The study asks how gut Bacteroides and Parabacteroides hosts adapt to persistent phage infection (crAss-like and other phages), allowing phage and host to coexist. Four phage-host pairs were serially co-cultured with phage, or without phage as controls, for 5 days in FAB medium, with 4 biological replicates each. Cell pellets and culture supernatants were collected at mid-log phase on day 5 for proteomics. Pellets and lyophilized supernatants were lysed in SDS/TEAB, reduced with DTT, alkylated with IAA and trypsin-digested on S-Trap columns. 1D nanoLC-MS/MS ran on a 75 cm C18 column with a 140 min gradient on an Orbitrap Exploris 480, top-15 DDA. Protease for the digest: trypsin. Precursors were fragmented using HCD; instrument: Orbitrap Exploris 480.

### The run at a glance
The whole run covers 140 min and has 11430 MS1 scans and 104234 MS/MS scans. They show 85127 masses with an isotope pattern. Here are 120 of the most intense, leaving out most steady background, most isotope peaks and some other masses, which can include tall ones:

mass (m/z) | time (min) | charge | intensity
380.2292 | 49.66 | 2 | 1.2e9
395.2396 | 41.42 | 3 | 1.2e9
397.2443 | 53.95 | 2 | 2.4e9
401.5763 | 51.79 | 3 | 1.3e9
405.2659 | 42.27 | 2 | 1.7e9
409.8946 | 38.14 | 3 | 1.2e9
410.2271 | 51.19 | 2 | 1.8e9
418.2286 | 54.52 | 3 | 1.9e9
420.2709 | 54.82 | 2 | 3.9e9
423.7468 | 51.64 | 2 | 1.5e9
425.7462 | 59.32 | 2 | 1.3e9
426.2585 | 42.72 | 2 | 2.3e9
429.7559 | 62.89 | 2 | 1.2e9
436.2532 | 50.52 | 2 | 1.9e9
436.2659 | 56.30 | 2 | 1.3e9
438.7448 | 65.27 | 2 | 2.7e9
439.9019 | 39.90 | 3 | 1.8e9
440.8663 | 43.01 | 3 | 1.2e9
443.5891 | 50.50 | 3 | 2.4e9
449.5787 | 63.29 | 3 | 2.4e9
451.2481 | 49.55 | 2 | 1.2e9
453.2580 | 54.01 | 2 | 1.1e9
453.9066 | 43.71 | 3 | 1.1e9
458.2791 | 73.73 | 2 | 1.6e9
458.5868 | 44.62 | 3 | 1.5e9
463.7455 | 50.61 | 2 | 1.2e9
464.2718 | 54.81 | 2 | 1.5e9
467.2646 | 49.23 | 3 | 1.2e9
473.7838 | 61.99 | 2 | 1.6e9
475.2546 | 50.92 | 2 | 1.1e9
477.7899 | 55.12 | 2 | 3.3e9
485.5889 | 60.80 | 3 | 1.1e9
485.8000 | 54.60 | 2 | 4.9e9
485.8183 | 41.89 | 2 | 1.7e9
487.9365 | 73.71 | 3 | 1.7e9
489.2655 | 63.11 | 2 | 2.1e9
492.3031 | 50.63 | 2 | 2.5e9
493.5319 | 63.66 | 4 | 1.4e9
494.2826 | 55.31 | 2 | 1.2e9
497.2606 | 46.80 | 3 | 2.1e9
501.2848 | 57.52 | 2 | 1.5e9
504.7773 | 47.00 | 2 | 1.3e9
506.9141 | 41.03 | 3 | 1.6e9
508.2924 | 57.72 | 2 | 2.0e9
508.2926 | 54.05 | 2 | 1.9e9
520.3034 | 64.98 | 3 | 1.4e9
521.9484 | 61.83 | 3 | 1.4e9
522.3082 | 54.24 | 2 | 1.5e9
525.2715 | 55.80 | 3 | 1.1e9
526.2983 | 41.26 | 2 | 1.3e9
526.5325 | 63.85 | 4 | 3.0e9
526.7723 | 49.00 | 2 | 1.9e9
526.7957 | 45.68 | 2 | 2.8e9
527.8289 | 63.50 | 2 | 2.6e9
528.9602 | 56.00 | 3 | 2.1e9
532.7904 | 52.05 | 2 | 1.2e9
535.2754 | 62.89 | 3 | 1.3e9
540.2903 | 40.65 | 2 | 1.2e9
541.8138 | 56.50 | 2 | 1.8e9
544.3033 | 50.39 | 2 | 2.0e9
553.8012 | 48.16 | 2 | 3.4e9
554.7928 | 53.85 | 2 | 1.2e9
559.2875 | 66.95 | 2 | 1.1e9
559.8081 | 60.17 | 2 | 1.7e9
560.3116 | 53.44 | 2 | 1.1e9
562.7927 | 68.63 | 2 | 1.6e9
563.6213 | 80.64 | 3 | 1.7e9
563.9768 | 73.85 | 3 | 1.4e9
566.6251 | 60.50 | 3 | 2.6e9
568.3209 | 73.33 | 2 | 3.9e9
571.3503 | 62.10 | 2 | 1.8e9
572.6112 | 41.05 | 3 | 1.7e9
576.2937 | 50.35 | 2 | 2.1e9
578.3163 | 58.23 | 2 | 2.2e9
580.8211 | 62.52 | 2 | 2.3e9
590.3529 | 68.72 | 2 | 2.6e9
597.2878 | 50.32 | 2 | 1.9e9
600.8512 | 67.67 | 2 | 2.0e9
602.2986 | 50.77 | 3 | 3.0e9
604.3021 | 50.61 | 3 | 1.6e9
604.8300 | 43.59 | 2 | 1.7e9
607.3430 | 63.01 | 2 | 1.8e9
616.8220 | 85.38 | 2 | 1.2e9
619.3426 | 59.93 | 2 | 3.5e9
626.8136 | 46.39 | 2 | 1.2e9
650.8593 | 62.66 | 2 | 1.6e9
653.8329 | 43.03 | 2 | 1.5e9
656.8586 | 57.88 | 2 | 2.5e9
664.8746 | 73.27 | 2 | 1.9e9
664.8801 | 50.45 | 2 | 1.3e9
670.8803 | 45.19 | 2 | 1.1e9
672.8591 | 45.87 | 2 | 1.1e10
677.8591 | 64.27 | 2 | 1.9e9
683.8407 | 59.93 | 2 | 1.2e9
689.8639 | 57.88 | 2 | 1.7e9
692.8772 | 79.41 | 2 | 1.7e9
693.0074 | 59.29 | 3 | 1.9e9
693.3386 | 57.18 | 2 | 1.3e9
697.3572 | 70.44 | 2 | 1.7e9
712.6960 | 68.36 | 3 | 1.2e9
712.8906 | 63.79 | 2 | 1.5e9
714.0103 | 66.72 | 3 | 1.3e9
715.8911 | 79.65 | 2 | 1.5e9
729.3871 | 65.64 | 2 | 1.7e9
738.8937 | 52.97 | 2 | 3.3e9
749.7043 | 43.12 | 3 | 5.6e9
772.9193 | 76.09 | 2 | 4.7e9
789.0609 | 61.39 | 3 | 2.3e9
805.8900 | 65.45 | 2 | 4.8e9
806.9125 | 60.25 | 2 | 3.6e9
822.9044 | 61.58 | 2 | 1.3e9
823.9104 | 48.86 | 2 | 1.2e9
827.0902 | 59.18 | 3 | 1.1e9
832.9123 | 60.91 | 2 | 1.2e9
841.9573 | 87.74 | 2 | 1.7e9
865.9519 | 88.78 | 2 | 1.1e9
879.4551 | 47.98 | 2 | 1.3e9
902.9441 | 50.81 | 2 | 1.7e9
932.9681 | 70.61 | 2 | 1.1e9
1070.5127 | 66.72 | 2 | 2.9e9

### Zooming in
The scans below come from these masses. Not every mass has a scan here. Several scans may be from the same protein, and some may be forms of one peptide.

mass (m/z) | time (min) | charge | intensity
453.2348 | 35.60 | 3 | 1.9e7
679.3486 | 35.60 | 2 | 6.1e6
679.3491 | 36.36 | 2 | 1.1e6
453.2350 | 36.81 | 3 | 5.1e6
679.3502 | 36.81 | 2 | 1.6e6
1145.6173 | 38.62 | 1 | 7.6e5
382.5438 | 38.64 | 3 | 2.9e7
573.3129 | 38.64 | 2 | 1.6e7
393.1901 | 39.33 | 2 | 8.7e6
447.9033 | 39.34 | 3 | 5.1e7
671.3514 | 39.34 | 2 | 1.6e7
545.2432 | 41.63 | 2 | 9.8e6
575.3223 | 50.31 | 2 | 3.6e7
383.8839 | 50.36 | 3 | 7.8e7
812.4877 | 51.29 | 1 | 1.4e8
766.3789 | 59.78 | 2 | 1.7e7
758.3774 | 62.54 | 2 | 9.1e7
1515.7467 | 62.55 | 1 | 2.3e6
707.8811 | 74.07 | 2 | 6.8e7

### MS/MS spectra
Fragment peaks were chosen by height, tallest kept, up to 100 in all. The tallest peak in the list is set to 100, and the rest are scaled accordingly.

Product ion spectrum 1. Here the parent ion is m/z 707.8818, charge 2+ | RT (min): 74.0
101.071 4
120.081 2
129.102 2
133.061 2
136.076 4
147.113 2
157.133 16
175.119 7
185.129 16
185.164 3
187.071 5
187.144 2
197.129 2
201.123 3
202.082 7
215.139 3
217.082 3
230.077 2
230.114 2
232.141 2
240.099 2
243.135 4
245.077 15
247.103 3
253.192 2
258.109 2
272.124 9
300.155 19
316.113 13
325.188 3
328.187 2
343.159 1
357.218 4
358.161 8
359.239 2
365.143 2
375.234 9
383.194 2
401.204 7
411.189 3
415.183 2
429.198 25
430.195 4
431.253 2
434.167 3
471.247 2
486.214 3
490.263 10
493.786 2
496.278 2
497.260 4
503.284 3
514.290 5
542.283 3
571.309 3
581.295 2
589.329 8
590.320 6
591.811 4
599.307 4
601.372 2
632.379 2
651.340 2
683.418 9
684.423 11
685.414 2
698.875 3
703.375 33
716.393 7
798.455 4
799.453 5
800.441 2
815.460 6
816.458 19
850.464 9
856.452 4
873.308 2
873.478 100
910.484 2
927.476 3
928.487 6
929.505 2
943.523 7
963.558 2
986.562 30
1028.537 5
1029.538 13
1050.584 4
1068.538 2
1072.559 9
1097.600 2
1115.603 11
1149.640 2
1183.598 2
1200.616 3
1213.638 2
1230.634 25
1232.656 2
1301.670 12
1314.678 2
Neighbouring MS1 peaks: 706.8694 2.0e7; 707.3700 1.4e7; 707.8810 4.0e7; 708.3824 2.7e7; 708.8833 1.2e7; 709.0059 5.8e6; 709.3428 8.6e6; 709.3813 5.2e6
Ion assignments: 157.13 -> a2, 175.12 -> y1, 185.13 -> b2, 187.07 -> internal AD, 201.12 -> internal TV, 215.14 -> internal EL-28, 217.08 -> internal DT, 243.14 -> internal EL, 245.08 -> internal DE, 300.16 -> b3, 316.11 -> internal ADE, 358.16 -> internal DEL, 375.23 -> y3, 401.20 -> a4, 411.19 -> b4-18, 415.18 -> internal DELG, 429.20 -> b4, 430.20 -> internal NVDT, 490.26 -> y4, 493.79 -> y9^2+, 514.29 -> a5, 542.28 -> b5, 571.31 -> a6, 581.30 -> b6-18, 589.33 -> y5, 599.31 -> b6, 651.34 -> y12^2+, 698.88 -> precursor-18^2+, 703.38 -> y6, 798.46 -> y7-18, 816.46 -> y7, 856.45 -> y8-17, 873.48 -> y8, 986.56 -> y9, 1097.60 -> y10-18, 1115.60 -> y10, 1230.63 -> y11, 1301.67 -> y12
Best candidate: IADELGLNVDTVR 99%
From: DNA-binding protein (DW712_12735, A0A3E4IA04, Bacteroides intestinalis)

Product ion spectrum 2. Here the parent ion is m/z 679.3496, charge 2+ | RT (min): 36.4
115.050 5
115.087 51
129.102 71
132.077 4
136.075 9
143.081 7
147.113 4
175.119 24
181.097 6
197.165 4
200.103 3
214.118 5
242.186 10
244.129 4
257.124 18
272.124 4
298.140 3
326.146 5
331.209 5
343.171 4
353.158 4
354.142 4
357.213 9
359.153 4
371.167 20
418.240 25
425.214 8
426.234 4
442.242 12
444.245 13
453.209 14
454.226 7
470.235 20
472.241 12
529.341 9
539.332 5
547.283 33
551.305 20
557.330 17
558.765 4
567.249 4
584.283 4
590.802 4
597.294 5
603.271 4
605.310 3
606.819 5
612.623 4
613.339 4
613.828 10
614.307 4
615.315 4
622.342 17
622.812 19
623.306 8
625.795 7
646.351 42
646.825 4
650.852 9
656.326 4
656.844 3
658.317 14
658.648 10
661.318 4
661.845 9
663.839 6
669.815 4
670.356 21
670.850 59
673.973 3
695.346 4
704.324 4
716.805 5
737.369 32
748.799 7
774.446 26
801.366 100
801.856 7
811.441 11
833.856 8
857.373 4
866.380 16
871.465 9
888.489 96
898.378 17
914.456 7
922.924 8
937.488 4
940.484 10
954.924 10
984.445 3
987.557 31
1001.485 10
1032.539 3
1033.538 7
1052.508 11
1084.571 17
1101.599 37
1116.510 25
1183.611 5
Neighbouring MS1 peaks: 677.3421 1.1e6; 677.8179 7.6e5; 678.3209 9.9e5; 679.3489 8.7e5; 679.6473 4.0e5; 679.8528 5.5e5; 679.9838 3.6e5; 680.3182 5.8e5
Ion assignments: 175.12 -> y1, 242.19 -> b2, 357.21 -> b3, 426.23 -> b4-18, 444.25 -> b4, 557.33 -> b5, 558.77 -> y10^2+, 603.27 -> y5, 622.81 -> y11^2+, 704.32 -> y6, 737.37 -> y7-64, 801.37 -> y7, 914.46 -> y8, 937.49 -> y9-64, 984.45 -> y9-17, 1001.49 -> y9, 1052.51 -> y10-64, 1116.51 -> y10
Best candidate: IKDSLPTGSM[+15.9949]HR 99%
From: DNA-binding protein (DW712_12735, A0A3E4IA04, Bacteroides intestinalis)

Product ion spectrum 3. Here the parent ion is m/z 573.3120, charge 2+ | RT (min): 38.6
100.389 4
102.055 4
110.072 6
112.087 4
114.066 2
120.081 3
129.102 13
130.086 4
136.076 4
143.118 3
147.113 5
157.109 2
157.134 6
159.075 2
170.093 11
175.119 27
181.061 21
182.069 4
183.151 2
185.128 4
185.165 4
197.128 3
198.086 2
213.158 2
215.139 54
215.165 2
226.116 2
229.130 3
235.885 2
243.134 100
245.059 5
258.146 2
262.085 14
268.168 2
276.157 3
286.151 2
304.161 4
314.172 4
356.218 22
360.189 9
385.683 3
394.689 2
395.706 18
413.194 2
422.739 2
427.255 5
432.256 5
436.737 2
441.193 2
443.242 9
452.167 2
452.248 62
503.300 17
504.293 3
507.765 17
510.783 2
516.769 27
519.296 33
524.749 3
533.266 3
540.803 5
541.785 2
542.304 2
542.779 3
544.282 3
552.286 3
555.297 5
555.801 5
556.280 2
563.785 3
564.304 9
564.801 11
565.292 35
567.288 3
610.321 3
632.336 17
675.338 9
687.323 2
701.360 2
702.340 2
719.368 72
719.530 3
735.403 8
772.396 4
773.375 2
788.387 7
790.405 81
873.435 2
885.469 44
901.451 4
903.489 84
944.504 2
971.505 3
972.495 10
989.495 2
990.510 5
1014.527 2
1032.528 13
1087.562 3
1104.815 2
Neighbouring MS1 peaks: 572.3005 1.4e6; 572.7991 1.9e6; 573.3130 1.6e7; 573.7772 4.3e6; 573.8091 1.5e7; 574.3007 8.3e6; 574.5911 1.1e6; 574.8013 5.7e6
Ion assignments: 102.06 -> imm E, 112.09 -> imm R-17, 157.11 -> y1-18, 157.13 -> internal LA-28, 159.08 -> internal AS, 175.12 -> y1, 185.13 -> internal LA, 215.14 -> a2, 243.13 -> b2, 258.15 -> internal KE, 286.15 -> y2-18, 304.16 -> y2, 314.17 -> internal ELA, 356.22 -> b3, 360.19 -> y6^2+, 395.71 -> y7^2+, 427.26 -> b4, 432.26 -> y3, 443.24 -> y8-18^2+, 452.25 -> y8^2+, 507.77 -> y9-18^2+, 516.77 -> y9^2+, 564.30 -> precursor-18^2+, 564.80 -> precursor-17^2+, 632.34 -> y5, 701.36 -> y6-18, 702.34 -> y6-17, 719.37 -> y6, 772.40 -> y7-18, 773.38 -> y7-17, 790.41 -> y7, 903.49 -> y8, 971.51 -> b9, 1014.53 -> y9-18, 1032.53 -> y9
Best candidate: LELASEAKER 99%
From: Histidine ammonia-lyase (hutH, A0A415AEK8, Bacteroides intestinalis)
Another precursor seems to contribute: REC[+57.0215]IQTLAR (2+), giving 687.32 -> b5, 901.45 -> b7, 972.50 -> b8, 990.51 -> y8

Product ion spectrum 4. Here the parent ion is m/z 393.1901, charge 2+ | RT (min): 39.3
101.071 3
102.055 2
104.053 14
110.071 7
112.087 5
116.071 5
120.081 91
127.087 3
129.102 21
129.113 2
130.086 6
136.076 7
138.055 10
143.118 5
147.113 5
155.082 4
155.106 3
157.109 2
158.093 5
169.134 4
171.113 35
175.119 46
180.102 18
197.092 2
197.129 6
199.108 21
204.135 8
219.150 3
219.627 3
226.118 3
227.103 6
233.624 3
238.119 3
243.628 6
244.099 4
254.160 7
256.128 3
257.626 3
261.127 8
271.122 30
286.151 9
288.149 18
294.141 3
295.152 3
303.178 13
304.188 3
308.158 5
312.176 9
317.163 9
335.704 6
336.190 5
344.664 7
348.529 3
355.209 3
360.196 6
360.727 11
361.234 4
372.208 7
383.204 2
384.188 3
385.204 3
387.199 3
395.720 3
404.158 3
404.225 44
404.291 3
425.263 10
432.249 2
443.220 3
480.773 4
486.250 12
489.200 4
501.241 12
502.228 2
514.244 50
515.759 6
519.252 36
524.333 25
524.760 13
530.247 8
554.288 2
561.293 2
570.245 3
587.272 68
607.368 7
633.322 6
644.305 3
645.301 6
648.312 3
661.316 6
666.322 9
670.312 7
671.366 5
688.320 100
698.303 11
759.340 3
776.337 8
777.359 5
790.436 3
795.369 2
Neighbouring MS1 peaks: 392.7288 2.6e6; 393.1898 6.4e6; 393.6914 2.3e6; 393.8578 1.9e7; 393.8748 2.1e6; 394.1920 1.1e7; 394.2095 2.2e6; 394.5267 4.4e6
Ion assignments: 104.05 -> imm M, 110.07 -> imm H, 112.09 -> imm R-17, 129.11 -> imm R, 157.11 -> y1-18, 158.09 -> y1-17, 171.11 -> a2, 175.12 -> y1, 199.11 -> b2, 238.12 -> b3-18, 256.13 -> b3, 294.14 -> y5^2+, 295.15 -> y2-17, 312.18 -> y2, 344.66 -> y6^2+, 384.19 -> precursor-18^2+, 443.22 -> y3, 530.25 -> y4, 570.25 -> y5-17, 587.27 -> y5, 670.31 -> y6-18, 688.32 -> y6
Best candidate: PTGSMHR 99%
From: DNA-binding protein (DW712_12735, A0A3E4IA04, Bacteroides intestinalis)

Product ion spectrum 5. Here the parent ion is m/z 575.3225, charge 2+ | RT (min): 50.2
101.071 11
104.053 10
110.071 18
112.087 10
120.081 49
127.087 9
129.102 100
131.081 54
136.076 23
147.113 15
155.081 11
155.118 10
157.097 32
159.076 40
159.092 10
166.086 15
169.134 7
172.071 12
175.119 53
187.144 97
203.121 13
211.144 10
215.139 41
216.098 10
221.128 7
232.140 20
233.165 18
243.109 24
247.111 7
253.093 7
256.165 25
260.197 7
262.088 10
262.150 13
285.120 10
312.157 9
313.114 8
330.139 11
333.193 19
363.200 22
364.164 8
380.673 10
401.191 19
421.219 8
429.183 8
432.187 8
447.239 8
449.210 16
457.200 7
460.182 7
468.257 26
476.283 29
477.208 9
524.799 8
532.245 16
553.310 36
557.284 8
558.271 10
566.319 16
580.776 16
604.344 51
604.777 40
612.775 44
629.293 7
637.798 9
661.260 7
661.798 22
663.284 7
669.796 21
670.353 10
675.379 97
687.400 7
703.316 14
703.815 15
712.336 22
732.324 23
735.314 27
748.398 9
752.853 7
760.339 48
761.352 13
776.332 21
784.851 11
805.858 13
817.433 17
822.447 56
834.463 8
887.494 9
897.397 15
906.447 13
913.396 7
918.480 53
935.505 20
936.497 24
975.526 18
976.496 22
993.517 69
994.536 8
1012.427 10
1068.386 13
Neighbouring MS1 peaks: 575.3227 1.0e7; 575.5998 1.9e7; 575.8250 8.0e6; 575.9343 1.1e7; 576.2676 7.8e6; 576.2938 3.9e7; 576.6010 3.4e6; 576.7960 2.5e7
Ion assignments: 112.09 -> imm R-17, 120.08 -> imm F, 175.12 -> y1, 187.14 -> a2, 215.14 -> b2, 468.26 -> y7^2+, 524.80 -> y8^2+, 566.32 -> precursor-18^2+, 817.43 -> y6-17, 834.46 -> y6, 918.48 -> y7-17, 935.51 -> y7, 975.53 -> b8
Best candidate: TITFNELRR 95%
From: DNA-binding protein (DW712_12735, A0A3E4IA04, Bacteroides intestinalis)
Another precursor seems to contribute: SAGNFAQLTSR (2+), giving 159.08 -> b2, 216.10 -> b3, 262.15 -> y2, 330.14 -> b4, 363.20 -> y3, 476.28 -> y4, 477.21 -> b5, 604.34 -> y5, 675.38 -> y6, 822.45 -> y7, 993.52 -> y9

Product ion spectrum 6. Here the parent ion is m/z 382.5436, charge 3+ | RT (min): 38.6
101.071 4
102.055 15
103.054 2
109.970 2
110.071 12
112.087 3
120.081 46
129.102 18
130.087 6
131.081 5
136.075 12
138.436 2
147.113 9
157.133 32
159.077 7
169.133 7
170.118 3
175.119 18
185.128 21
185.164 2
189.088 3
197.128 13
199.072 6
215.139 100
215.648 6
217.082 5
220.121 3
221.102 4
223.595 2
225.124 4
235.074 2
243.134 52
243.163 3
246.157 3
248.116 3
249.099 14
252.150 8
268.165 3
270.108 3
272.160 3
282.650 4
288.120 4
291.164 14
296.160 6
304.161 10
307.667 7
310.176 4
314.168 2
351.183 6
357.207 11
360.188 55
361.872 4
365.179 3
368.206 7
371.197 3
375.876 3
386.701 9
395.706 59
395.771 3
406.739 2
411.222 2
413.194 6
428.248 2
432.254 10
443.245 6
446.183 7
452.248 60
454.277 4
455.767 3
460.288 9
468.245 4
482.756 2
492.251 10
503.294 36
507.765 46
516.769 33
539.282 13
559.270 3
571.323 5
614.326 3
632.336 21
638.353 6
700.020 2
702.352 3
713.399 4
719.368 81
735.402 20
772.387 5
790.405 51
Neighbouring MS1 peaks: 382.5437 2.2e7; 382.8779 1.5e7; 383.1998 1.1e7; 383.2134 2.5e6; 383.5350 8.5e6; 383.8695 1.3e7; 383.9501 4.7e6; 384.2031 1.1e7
Same neutral mass as scan 3, in a different charge state and at about the same time. Recurring here: that scan's y3, y5, y6, y6^2+, y7, y7^2+, y8^2+ and y9^2+.
Ion assignments: 102.06 -> imm E, 112.09 -> imm R-17, 131.08 -> internal AS-28, 157.13 -> internal LA-28, 159.08 -> internal AS, 175.12 -> y1, 185.13 -> internal LA, 189.09 -> internal SE-28, 199.07 -> internal SE-18, 215.14 -> a2, 217.08 -> internal SE, 225.12 -> b2-18, 243.13 -> b2, 252.15 -> y4^2+, 270.11 -> internal ASE-18, 272.16 -> internal LAS, 288.12 -> internal ASE, 296.16 -> internal ELA-18, 304.16 -> y2, 307.67 -> y5-18^2+, 314.17 -> internal ELA, 351.18 -> y6-18^2+, 360.19 -> y6^2+, 386.70 -> y7-18^2+, 395.71 -> y7^2+, 432.25 -> y3, 443.25 -> y8-18^2+, 452.25 -> y8^2+, 503.29 -> y4, 507.77 -> y9-18^2+, 516.77 -> y9^2+, 614.33 -> y5-18, 632.34 -> y5, 719.37 -> y6, 772.39 -> y7-18, 790.41 -> y7
Best candidate: LELASEAKER 99%
From: Histidine ammonia-lyase (hutH, A0A415AEK8, Bacteroides intestinalis)
Another precursor seems to contribute: FQHPVAGTYK (3+), giving 147.11 -> y1, 310.18 -> y2, 411.22 -> y3, 413.19 -> b3, 468.25 -> y4, 539.28 -> y5, 638.35 -> y6, 735.40 -> y7

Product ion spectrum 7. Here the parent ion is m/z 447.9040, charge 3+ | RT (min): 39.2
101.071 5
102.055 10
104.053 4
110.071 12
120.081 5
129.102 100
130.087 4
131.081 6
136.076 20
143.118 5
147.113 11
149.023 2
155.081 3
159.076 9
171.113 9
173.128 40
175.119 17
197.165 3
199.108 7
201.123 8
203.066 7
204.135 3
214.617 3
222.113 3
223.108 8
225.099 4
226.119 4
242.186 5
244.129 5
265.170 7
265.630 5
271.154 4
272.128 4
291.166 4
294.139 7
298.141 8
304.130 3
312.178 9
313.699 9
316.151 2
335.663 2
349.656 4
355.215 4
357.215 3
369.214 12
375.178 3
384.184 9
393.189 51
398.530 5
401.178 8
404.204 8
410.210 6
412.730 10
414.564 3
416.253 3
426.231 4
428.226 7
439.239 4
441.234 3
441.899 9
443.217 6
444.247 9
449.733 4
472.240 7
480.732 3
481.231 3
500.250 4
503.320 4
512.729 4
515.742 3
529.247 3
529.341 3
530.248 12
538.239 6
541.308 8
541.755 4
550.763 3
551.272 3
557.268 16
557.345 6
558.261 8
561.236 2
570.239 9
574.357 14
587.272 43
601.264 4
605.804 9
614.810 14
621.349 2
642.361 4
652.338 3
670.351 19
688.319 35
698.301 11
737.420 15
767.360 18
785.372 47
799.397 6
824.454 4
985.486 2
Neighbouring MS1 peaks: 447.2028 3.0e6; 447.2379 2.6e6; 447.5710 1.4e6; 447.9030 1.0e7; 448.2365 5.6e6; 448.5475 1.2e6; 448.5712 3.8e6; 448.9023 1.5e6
Relative to scan 2, the neutral mass is about 15.99 Da lighter. Shared peaks include that scan's b2, b3, b4 and y1. Shifted by that mass, divided by the ion's charge: scan 2's y5 to 587.27, y6 to 688.32, y7 to 785.37, y9 to 985.49, y10^2+ to 550.76.
Ion assignments: 104.05 -> imm M, 110.07 -> imm H, 131.08 -> internal TG-28, 159.08 -> internal TG, 171.11 -> internal PT-28, 173.13 -> internal SL-28, 175.12 -> y1, 199.11 -> internal PT, 201.12 -> internal SL, 203.07 -> internal DS, 222.11 -> y3^2+, 242.19 -> b2, 244.13 -> internal KD, 265.63 -> y4^2+, 294.14 -> y5^2+, 298.14 -> internal DSL-18, 312.18 -> y2, 316.15 -> internal DSL, 335.66 -> y6-18^2+, 357.22 -> b3, 369.21 -> b7-18^2+, 384.18 -> y7-18^2+, 393.19 -> y7^2+, 410.21 -> y11^3+, 416.25 -> a4, 426.23 -> b4-18, 441.90 -> precursor-18^3+, 443.22 -> y3, 444.25 -> b4, 449.73 -> y8^2+, 530.25 -> y4, 541.76 -> y10-18^2+, 550.76 -> y10^2+, 570.24 -> y5-17, 587.27 -> y5, 605.80 -> y11-18^2+, 614.81 -> y11^2+, 688.32 -> y6, 737.42 -> b7-18, 767.36 -> y7-18, 785.37 -> y7, 985.49 -> y9
Best candidate: IKDSLPTGSMHR 99%
From: DNA-binding protein (DW712_12735, A0A3E4IA04, Bacteroides intestinalis)
Another precursor seems to contribute: RDEVGIEIHSGK (3+), giving 147.11 -> y1, 204.14 -> y2, 291.17 -> y3, 401.18 -> b3, 428.23 -> y4, 500.25 -> b4, 541.31 -> y5, 557.27 -> b5, 670.35 -> b6, 799.40 -> b7

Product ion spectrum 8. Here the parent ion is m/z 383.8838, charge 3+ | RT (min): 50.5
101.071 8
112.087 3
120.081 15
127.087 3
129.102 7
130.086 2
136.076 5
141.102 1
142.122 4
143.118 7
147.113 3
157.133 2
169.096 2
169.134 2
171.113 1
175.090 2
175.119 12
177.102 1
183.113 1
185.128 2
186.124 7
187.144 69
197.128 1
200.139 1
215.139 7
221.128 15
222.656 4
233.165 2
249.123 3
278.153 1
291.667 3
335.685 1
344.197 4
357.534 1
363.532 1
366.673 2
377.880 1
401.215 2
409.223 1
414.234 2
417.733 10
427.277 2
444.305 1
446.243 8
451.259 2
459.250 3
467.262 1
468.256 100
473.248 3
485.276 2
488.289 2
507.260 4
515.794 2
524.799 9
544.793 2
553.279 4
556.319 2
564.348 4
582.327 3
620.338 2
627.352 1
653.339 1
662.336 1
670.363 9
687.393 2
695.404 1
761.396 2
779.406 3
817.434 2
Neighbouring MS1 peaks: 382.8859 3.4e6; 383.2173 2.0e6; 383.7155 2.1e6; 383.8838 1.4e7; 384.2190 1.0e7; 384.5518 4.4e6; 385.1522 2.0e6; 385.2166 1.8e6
Same neutral mass as scan 5, in a different charge state and at about the same time. Recurring here: that scan's b2, y1, y7^2+ and y8^2+.
Ion assignments: 112.09 -> imm R-17, 120.08 -> imm F, 175.12 -> y1, 187.14 -> a2, 197.13 -> b2-18, 215.14 -> b2, 221.13 -> internal TF-28, 222.66 -> y3^2+, 249.12 -> internal TF, 335.69 -> y5-17^2+, 344.20 -> y5^2+, 377.88 -> precursor-18^3+, 409.22 -> y6-17^2+, 417.73 -> y6^2+, 427.28 -> y3-17, 444.31 -> y3, 459.25 -> y7-18^2+, 468.26 -> y7^2+, 515.79 -> y8-18^2+, 524.80 -> y8^2+, 556.32 -> y4-17, 670.36 -> y5-17, 687.39 -> y5, 817.43 -> y6-17
Best candidate: TITFNELRR 99%
From: DNA-binding protein (DW712_12735, A0A3E4IA04, Bacteroides intestinalis)

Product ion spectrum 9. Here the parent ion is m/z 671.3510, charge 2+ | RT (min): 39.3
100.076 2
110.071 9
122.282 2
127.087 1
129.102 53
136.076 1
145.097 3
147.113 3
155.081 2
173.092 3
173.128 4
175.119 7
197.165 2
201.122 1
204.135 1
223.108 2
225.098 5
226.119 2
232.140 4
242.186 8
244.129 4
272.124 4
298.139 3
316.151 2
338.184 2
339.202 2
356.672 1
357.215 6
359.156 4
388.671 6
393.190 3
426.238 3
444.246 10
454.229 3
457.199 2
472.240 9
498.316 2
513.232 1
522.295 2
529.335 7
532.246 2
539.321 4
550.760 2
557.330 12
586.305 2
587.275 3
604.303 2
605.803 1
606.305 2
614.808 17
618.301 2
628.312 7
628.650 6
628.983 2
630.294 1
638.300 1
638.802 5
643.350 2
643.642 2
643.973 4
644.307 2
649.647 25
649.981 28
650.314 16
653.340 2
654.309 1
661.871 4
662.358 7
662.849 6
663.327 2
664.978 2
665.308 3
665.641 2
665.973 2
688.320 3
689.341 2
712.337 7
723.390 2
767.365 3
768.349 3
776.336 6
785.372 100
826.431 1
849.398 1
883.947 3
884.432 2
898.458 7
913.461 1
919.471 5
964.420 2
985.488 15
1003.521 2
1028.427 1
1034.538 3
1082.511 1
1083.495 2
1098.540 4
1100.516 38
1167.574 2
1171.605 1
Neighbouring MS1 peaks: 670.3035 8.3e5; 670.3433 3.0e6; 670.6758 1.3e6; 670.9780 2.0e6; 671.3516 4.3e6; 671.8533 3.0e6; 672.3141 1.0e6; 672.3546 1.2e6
The same neutral mass as scan 7, at another charge and at about the same time. The peaks in common include scan 7's y1, y5, y6, y7, y7^2+, y9, y10^2+ and y11^2+.
Ion assignments: 110.07 -> imm H, 173.13 -> internal SL-28, 175.12 -> y1, 201.12 -> internal SL, 242.19 -> b2, 244.13 -> internal KD, 298.14 -> internal DSL-18, 316.15 -> internal DSL, 339.20 -> b3-18, 357.22 -> b3, 393.19 -> y7^2+, 426.24 -> b4-18, 444.25 -> b4, 529.34 -> a5, 539.32 -> b5-18, 550.76 -> y10^2+, 557.33 -> b5, 587.28 -> y5, 605.80 -> y11-18^2+, 606.31 -> y11-18^2+ iso1, 614.81 -> y11^2+, 688.32 -> y6, 767.37 -> y7-18, 768.35 -> y7-17, 785.37 -> y7, 898.46 -> y8, 985.49 -> y9, 1082.51 -> y10-18, 1083.50 -> y10-17, 1100.52 -> y10, 1167.57 -> b11
Best candidate: IKDSLPTGSMHR 99%
From: DNA-binding protein (DW712_12735, A0A3E4IA04, Bacteroides intestinalis)
Another precursor seems to contribute: NRGVVM[+15.9949]NPVDHPM[+15.9949]GGGEGR (3+), giving 232.14 -> y2, 532.25 -> y6, 776.34 -> y8, 1028.43 -> y10, 1098.54 -> b10

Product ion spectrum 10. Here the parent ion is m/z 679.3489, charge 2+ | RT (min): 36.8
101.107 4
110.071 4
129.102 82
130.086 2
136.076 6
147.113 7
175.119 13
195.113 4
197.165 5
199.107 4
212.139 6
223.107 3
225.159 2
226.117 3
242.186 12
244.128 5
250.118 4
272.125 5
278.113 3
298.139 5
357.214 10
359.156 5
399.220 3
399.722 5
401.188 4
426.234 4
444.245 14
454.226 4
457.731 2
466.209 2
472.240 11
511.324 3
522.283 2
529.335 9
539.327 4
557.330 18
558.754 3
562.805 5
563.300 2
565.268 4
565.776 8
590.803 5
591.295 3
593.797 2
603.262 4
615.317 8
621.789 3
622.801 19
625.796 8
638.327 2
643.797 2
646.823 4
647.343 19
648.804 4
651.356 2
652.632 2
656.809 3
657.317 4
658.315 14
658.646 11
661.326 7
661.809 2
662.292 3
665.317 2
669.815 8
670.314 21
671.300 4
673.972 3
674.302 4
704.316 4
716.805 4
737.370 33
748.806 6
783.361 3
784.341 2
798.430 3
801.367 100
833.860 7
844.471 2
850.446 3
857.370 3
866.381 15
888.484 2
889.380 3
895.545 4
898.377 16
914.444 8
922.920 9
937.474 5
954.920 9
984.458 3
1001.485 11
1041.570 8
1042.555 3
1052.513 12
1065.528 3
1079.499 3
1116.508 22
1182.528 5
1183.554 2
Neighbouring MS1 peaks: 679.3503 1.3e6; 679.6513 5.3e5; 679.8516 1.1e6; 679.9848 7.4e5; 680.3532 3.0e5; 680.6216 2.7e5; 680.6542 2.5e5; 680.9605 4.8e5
The same precursor as scan 2 and at about the same time. The peaks in common include scan 2's y5, y6, y7, y8, y9, y10, y10^2+ and y11^2+.
Ion assignments: 101.11 -> imm K, 110.07 -> imm H, 175.12 -> y1, 225.16 -> b2-17, 242.19 -> b2, 357.21 -> b3, 401.19 -> y7^2+, 426.23 -> b4-18, 444.25 -> b4, 457.73 -> y8^2+, 529.34 -> a5, 539.33 -> b5-18, 557.33 -> b5, 558.75 -> y10^2+, 590.80 -> y11-64^2+, 603.26 -> y5, 622.80 -> y11^2+, 704.32 -> y6, 737.37 -> y7-64, 783.36 -> y7-18, 784.34 -> y7-17, 801.37 -> y7, 914.44 -> y8, 984.46 -> y9-17, 1001.49 -> y9, 1052.51 -> y10-64, 1116.51 -> y10
Best candidate: IKDSLPTGSM[+15.9949]HR 99%
From: DNA-binding protein (DW712_12735, A0A3E4IA04, Bacteroides intestinalis)

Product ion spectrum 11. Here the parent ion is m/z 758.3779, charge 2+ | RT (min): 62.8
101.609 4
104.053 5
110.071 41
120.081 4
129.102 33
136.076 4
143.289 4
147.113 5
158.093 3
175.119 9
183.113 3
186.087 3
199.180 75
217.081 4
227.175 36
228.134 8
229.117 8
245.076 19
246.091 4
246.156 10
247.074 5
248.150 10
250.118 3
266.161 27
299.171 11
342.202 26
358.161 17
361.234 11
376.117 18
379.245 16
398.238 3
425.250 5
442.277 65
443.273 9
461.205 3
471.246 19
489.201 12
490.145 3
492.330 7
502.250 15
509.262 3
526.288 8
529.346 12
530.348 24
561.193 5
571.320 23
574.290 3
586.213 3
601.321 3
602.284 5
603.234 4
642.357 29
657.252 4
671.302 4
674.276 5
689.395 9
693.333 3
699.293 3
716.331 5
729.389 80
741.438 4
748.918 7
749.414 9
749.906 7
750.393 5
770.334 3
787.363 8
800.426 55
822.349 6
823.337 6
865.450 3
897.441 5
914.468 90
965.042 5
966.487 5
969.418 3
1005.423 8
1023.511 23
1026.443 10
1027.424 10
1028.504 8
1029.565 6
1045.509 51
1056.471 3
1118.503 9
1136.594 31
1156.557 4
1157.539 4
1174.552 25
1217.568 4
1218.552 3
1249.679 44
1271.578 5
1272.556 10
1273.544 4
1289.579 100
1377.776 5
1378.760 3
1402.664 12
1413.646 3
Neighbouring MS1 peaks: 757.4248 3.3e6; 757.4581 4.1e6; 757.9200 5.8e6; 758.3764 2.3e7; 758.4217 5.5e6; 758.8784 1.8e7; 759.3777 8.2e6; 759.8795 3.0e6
Ion assignments: 104.05 -> imm M, 158.09 -> internal NA-28, 186.09 -> internal NA, 199.18 -> a2, 217.08 -> internal DE-28, 227.18 -> b2, 229.12 -> internal LD, 245.08 -> internal DE, 246.09 -> internal MN, 246.16 -> y2, 342.20 -> b3, 358.16 -> internal LDE, 376.12 -> internal DEM, 425.25 -> y4-17, 442.28 -> y4, 471.25 -> b4, 489.20 -> internal LDEM, 571.32 -> y5, 574.29 -> a5, 602.28 -> b5, 642.36 -> y6, 716.33 -> b6, 729.39 -> y7, 770.33 -> b7-17, 787.36 -> b7, 800.43 -> y8, 897.44 -> y9-17, 914.47 -> y9, 1045.51 -> y10, 1056.47 -> b10-18, 1174.55 -> y11, 1271.58 -> y12-18, 1272.56 -> y12-17, 1289.58 -> y12, 1402.66 -> y13
Best candidate: ILDEMNASAEPVRA 99%
From: DNA-binding protein (DW712_12735, A0A3E4IA04, Bacteroides intestinalis)

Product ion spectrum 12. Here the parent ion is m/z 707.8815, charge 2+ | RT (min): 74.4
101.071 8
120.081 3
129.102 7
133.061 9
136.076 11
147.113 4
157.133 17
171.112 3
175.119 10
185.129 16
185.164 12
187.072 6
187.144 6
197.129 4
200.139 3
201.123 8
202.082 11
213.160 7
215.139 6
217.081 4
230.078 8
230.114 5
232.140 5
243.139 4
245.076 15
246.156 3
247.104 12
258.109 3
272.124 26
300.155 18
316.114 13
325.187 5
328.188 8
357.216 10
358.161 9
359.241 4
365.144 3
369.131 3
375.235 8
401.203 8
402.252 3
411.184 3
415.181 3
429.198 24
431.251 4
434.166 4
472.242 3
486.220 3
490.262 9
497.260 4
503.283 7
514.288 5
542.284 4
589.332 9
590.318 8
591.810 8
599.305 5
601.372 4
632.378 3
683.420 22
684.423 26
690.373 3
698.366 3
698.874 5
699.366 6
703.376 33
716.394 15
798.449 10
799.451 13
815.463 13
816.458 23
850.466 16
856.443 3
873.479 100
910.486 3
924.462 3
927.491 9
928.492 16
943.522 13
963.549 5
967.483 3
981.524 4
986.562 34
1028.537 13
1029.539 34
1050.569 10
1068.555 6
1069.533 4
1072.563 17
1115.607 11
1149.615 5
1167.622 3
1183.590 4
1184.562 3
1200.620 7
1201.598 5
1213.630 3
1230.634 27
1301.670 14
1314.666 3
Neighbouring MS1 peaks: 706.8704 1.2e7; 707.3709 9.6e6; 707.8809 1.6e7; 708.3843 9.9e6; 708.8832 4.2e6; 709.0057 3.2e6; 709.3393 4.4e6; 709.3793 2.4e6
The same precursor as scan 1 and at about the same time. The peaks in common include that scan's y5, y6, y7, y8, y9, y10, y11 and y12.
Ion assignments: 157.13 -> a2, 175.12 -> y1, 185.13 -> b2, 300.16 -> b3, 316.11 -> internal ADE, 358.16 -> internal DEL, 375.24 -> y3, 401.20 -> a4, 411.18 -> b4-18, 415.18 -> internal DELG, 429.20 -> b4, 490.26 -> y4, 514.29 -> a5, 542.28 -> b5, 589.33 -> y5, 599.31 -> b6, 698.87 -> precursor-18^2+, 699.37 -> precursor-17^2+, 703.38 -> y6, 798.45 -> y7-18, 816.46 -> y7, 873.48 -> y8, 986.56 -> y9, 1115.61 -> y10, 1230.63 -> y11, 1301.67 -> y12
Best candidate: IADELGLNVDTVR 99%
From: DNA-binding protein (DW712_12735, A0A3E4IA04, Bacteroides intestinalis)
Another precursor seems to contribute: VGDITEDPIAAVGR (2+), giving 232.14 -> y2, 272.12 -> b3, 683.42 -> y7, 927.49 -> y9, 1028.54 -> y10

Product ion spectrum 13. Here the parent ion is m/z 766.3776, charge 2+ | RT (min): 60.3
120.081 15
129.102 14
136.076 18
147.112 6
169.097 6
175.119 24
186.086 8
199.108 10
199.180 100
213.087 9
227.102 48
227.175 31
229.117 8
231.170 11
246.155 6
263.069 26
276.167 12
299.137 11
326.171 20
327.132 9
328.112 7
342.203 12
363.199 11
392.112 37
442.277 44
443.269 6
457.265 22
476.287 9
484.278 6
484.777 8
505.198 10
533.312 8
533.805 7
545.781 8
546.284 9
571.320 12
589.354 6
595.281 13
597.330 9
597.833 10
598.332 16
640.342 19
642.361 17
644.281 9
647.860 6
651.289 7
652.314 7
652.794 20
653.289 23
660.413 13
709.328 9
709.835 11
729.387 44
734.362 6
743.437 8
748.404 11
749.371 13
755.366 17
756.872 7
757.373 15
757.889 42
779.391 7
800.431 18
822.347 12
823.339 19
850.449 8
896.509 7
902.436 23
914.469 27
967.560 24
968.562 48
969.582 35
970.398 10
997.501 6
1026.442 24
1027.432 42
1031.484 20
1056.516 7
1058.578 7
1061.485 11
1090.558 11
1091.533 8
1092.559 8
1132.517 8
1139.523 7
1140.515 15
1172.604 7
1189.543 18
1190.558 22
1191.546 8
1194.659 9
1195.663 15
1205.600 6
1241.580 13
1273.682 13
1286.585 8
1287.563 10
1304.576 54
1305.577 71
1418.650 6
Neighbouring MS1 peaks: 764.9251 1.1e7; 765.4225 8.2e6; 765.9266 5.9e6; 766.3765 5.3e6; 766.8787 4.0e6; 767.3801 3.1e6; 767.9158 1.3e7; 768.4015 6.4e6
Against scan 11, the neutral mass is about 16.00 Da heavier. Shared peaks include that scan's b3, y2, y4, y5, y6, y7, y8 and y9. Shifted by that mass: scan 11's y10 to 1061.49, y11 to 1190.56, y12 to 1305.58, y13 to 1418.65.
Ion assignments: 199.18 -> a2, 227.18 -> b2, 246.16 -> y2, 326.17 -> internal EPV, 342.20 -> b3, 392.11 -> internal DEM[+15.9949], 442.28 -> y4, 505.20 -> internal LDEM[+15.9949], 571.32 -> y5, 642.36 -> y6, 644.28 -> y12-18^2+, 653.29 -> y12^2+, 709.84 -> y13^2+, 729.39 -> y7, 757.37 -> precursor-18^2+, 800.43 -> y8, 914.47 -> y9, 997.50 -> y10-64, 1061.49 -> y10, 1190.56 -> y11, 1241.58 -> y12-64, 1286.59 -> b12, 1287.56 -> y12-18, 1305.58 -> y12, 1418.65 -> y13
Best candidate: ILDEM[+15.9949]NASAEPVRA 99%
From: DNA-binding protein (DW712_12735, A0A3E4IA04, Bacteroides intestinalis)

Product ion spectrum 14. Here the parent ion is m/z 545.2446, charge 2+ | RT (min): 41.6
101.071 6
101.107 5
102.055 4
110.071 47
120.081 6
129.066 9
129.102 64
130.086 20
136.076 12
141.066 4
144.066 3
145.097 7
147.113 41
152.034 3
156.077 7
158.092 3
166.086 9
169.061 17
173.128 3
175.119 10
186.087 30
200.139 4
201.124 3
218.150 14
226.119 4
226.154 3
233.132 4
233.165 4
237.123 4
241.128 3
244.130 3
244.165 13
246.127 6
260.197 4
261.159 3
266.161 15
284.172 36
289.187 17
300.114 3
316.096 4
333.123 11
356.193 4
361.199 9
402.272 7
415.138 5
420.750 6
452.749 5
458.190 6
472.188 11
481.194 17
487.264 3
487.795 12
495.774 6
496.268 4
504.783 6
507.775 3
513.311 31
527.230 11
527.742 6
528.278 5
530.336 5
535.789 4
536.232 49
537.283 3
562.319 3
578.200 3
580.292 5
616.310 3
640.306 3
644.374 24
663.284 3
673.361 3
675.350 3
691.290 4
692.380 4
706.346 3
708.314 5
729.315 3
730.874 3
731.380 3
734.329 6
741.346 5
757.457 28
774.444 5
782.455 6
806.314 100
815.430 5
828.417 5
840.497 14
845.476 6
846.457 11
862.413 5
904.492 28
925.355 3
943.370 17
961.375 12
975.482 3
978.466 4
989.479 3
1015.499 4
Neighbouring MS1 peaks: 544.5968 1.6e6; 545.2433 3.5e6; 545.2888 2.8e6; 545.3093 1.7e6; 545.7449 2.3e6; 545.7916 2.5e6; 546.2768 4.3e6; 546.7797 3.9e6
Ion assignments: 101.11 -> imm K, 110.07 -> imm H, 129.10 -> y1-18, 130.09 -> y1-17, 136.08 -> imm Y, 147.11 -> y1, 266.16 -> y2-18, 284.17 -> y2, 300.11 -> b2, 415.14 -> b3, 472.19 -> b7^2+, 536.23 -> precursor-18^2+, 578.20 -> b4, 675.35 -> y5, 691.29 -> b5, 806.31 -> b6, 925.36 -> b7-18, 943.37 -> b7
Best candidate: C[+39.9949]RDYLDHK 70%
From: Histidine ammonia-lyase (hutH, A0A415AEK8, Bacteroides intestinalis), if the peptide is right

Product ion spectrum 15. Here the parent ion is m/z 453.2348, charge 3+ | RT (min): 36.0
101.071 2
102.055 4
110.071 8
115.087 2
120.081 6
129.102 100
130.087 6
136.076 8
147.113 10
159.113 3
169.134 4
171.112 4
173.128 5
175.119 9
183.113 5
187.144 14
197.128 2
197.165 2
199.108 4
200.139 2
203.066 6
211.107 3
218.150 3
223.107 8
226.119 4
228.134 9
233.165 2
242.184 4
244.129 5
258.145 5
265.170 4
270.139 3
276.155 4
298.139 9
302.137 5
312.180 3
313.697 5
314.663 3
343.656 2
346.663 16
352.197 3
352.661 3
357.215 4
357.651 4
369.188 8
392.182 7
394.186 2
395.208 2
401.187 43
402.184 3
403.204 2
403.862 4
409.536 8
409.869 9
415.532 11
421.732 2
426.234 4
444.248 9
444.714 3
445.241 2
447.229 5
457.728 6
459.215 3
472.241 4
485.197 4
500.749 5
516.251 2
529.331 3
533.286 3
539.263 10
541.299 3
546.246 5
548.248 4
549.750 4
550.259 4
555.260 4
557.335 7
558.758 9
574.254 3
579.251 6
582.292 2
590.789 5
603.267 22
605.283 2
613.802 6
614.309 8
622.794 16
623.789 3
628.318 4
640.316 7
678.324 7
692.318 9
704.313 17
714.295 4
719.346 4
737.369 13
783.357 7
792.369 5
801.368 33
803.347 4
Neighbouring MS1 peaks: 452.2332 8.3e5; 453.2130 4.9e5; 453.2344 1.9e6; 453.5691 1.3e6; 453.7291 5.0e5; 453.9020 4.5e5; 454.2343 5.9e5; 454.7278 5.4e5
The same neutral mass as scan 10, at another charge. Recurring here: scan 10's b5, y1, y5, y6, y7, y7^2+, y8^2+ and y10^2+.
Ion assignments: 110.07 -> imm H, 175.12 -> y1, 242.18 -> b2, 270.14 -> y5-64^2+, 302.14 -> y5^2+, 312.18 -> y2, 343.66 -> y6-18^2+, 352.66 -> y6^2+, 357.22 -> b3, 369.19 -> y7-64^2+, 392.18 -> y7-18^2+, 401.19 -> y7^2+, 426.23 -> b4-18, 444.25 -> b4, 447.23 -> precursor-18^3+, 457.73 -> y8^2+, 459.22 -> y3, 529.33 -> a5, 546.25 -> y4, 549.75 -> y10-18^2+, 557.34 -> b5, 558.76 -> y10^2+, 603.27 -> y5, 613.80 -> y11-18^2+, 614.31 -> y11-18^2+ iso1, 640.32 -> y6-64, 704.31 -> y6, 737.37 -> y7-64, 783.36 -> y7-18, 801.37 -> y7
Best candidate: IKDSLPTGSM[+15.9949]HR 99%
From: DNA-binding protein (DW712_12735, A0A3E4IA04, Bacteroides intestinalis)

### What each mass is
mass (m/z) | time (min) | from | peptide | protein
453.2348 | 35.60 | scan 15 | IKDSLPTGSM[+15.9949]HR | DNA-binding protein (A0A3E4IA04)
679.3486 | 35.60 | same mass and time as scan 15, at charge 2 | IKDSLPTGSM[+15.9949]HR | DNA-binding protein (A0A3E4IA04)
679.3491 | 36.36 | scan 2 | IKDSLPTGSM[+15.9949]HR | DNA-binding protein (A0A3E4IA04)
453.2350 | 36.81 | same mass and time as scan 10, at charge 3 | IKDSLPTGSM[+15.9949]HR | DNA-binding protein (A0A3E4IA04)
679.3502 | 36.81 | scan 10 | IKDSLPTGSM[+15.9949]HR | DNA-binding protein (A0A3E4IA04)
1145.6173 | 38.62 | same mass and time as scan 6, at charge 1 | LELASEAKER | hutH
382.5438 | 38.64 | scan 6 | LELASEAKER | hutH
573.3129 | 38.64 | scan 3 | LELASEAKER | hutH
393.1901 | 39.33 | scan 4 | PTGSMHR | DNA-binding protein (A0A3E4IA04)
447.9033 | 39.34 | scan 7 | IKDSLPTGSMHR | DNA-binding protein (A0A3E4IA04)
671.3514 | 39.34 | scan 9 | IKDSLPTGSMHR | DNA-binding protein (A0A3E4IA04)
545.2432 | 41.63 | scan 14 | C[+39.9949]RDYLDHK (uncertain) | hutH, if the peptide is right
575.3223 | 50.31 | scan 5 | TITFNELRR | DNA-binding protein (A0A3E4IA04)
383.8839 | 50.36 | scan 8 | TITFNELRR | DNA-binding protein (A0A3E4IA04)
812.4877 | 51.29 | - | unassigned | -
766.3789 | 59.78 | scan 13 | ILDEM[+15.9949]NASAEPVRA | DNA-binding protein (A0A3E4IA04)
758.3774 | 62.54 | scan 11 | ILDEMNASAEPVRA | DNA-binding protein (A0A3E4IA04)
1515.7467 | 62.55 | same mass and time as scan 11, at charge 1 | ILDEMNASAEPVRA | DNA-binding protein (A0A3E4IA04)
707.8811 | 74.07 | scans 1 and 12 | IADELGLNVDTVR | DNA-binding protein (A0A3E4IA04)

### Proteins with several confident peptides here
- Scans 1, 2, 4, 5, 7, 8, 9, 10, 11, 12, 13 and 15: 5 peptides of DNA-binding protein (DW712_12735, A0A3E4IA04, Bacteroides intestinalis). These scans cover residues 3-36 and 77-90 of its 90 residues.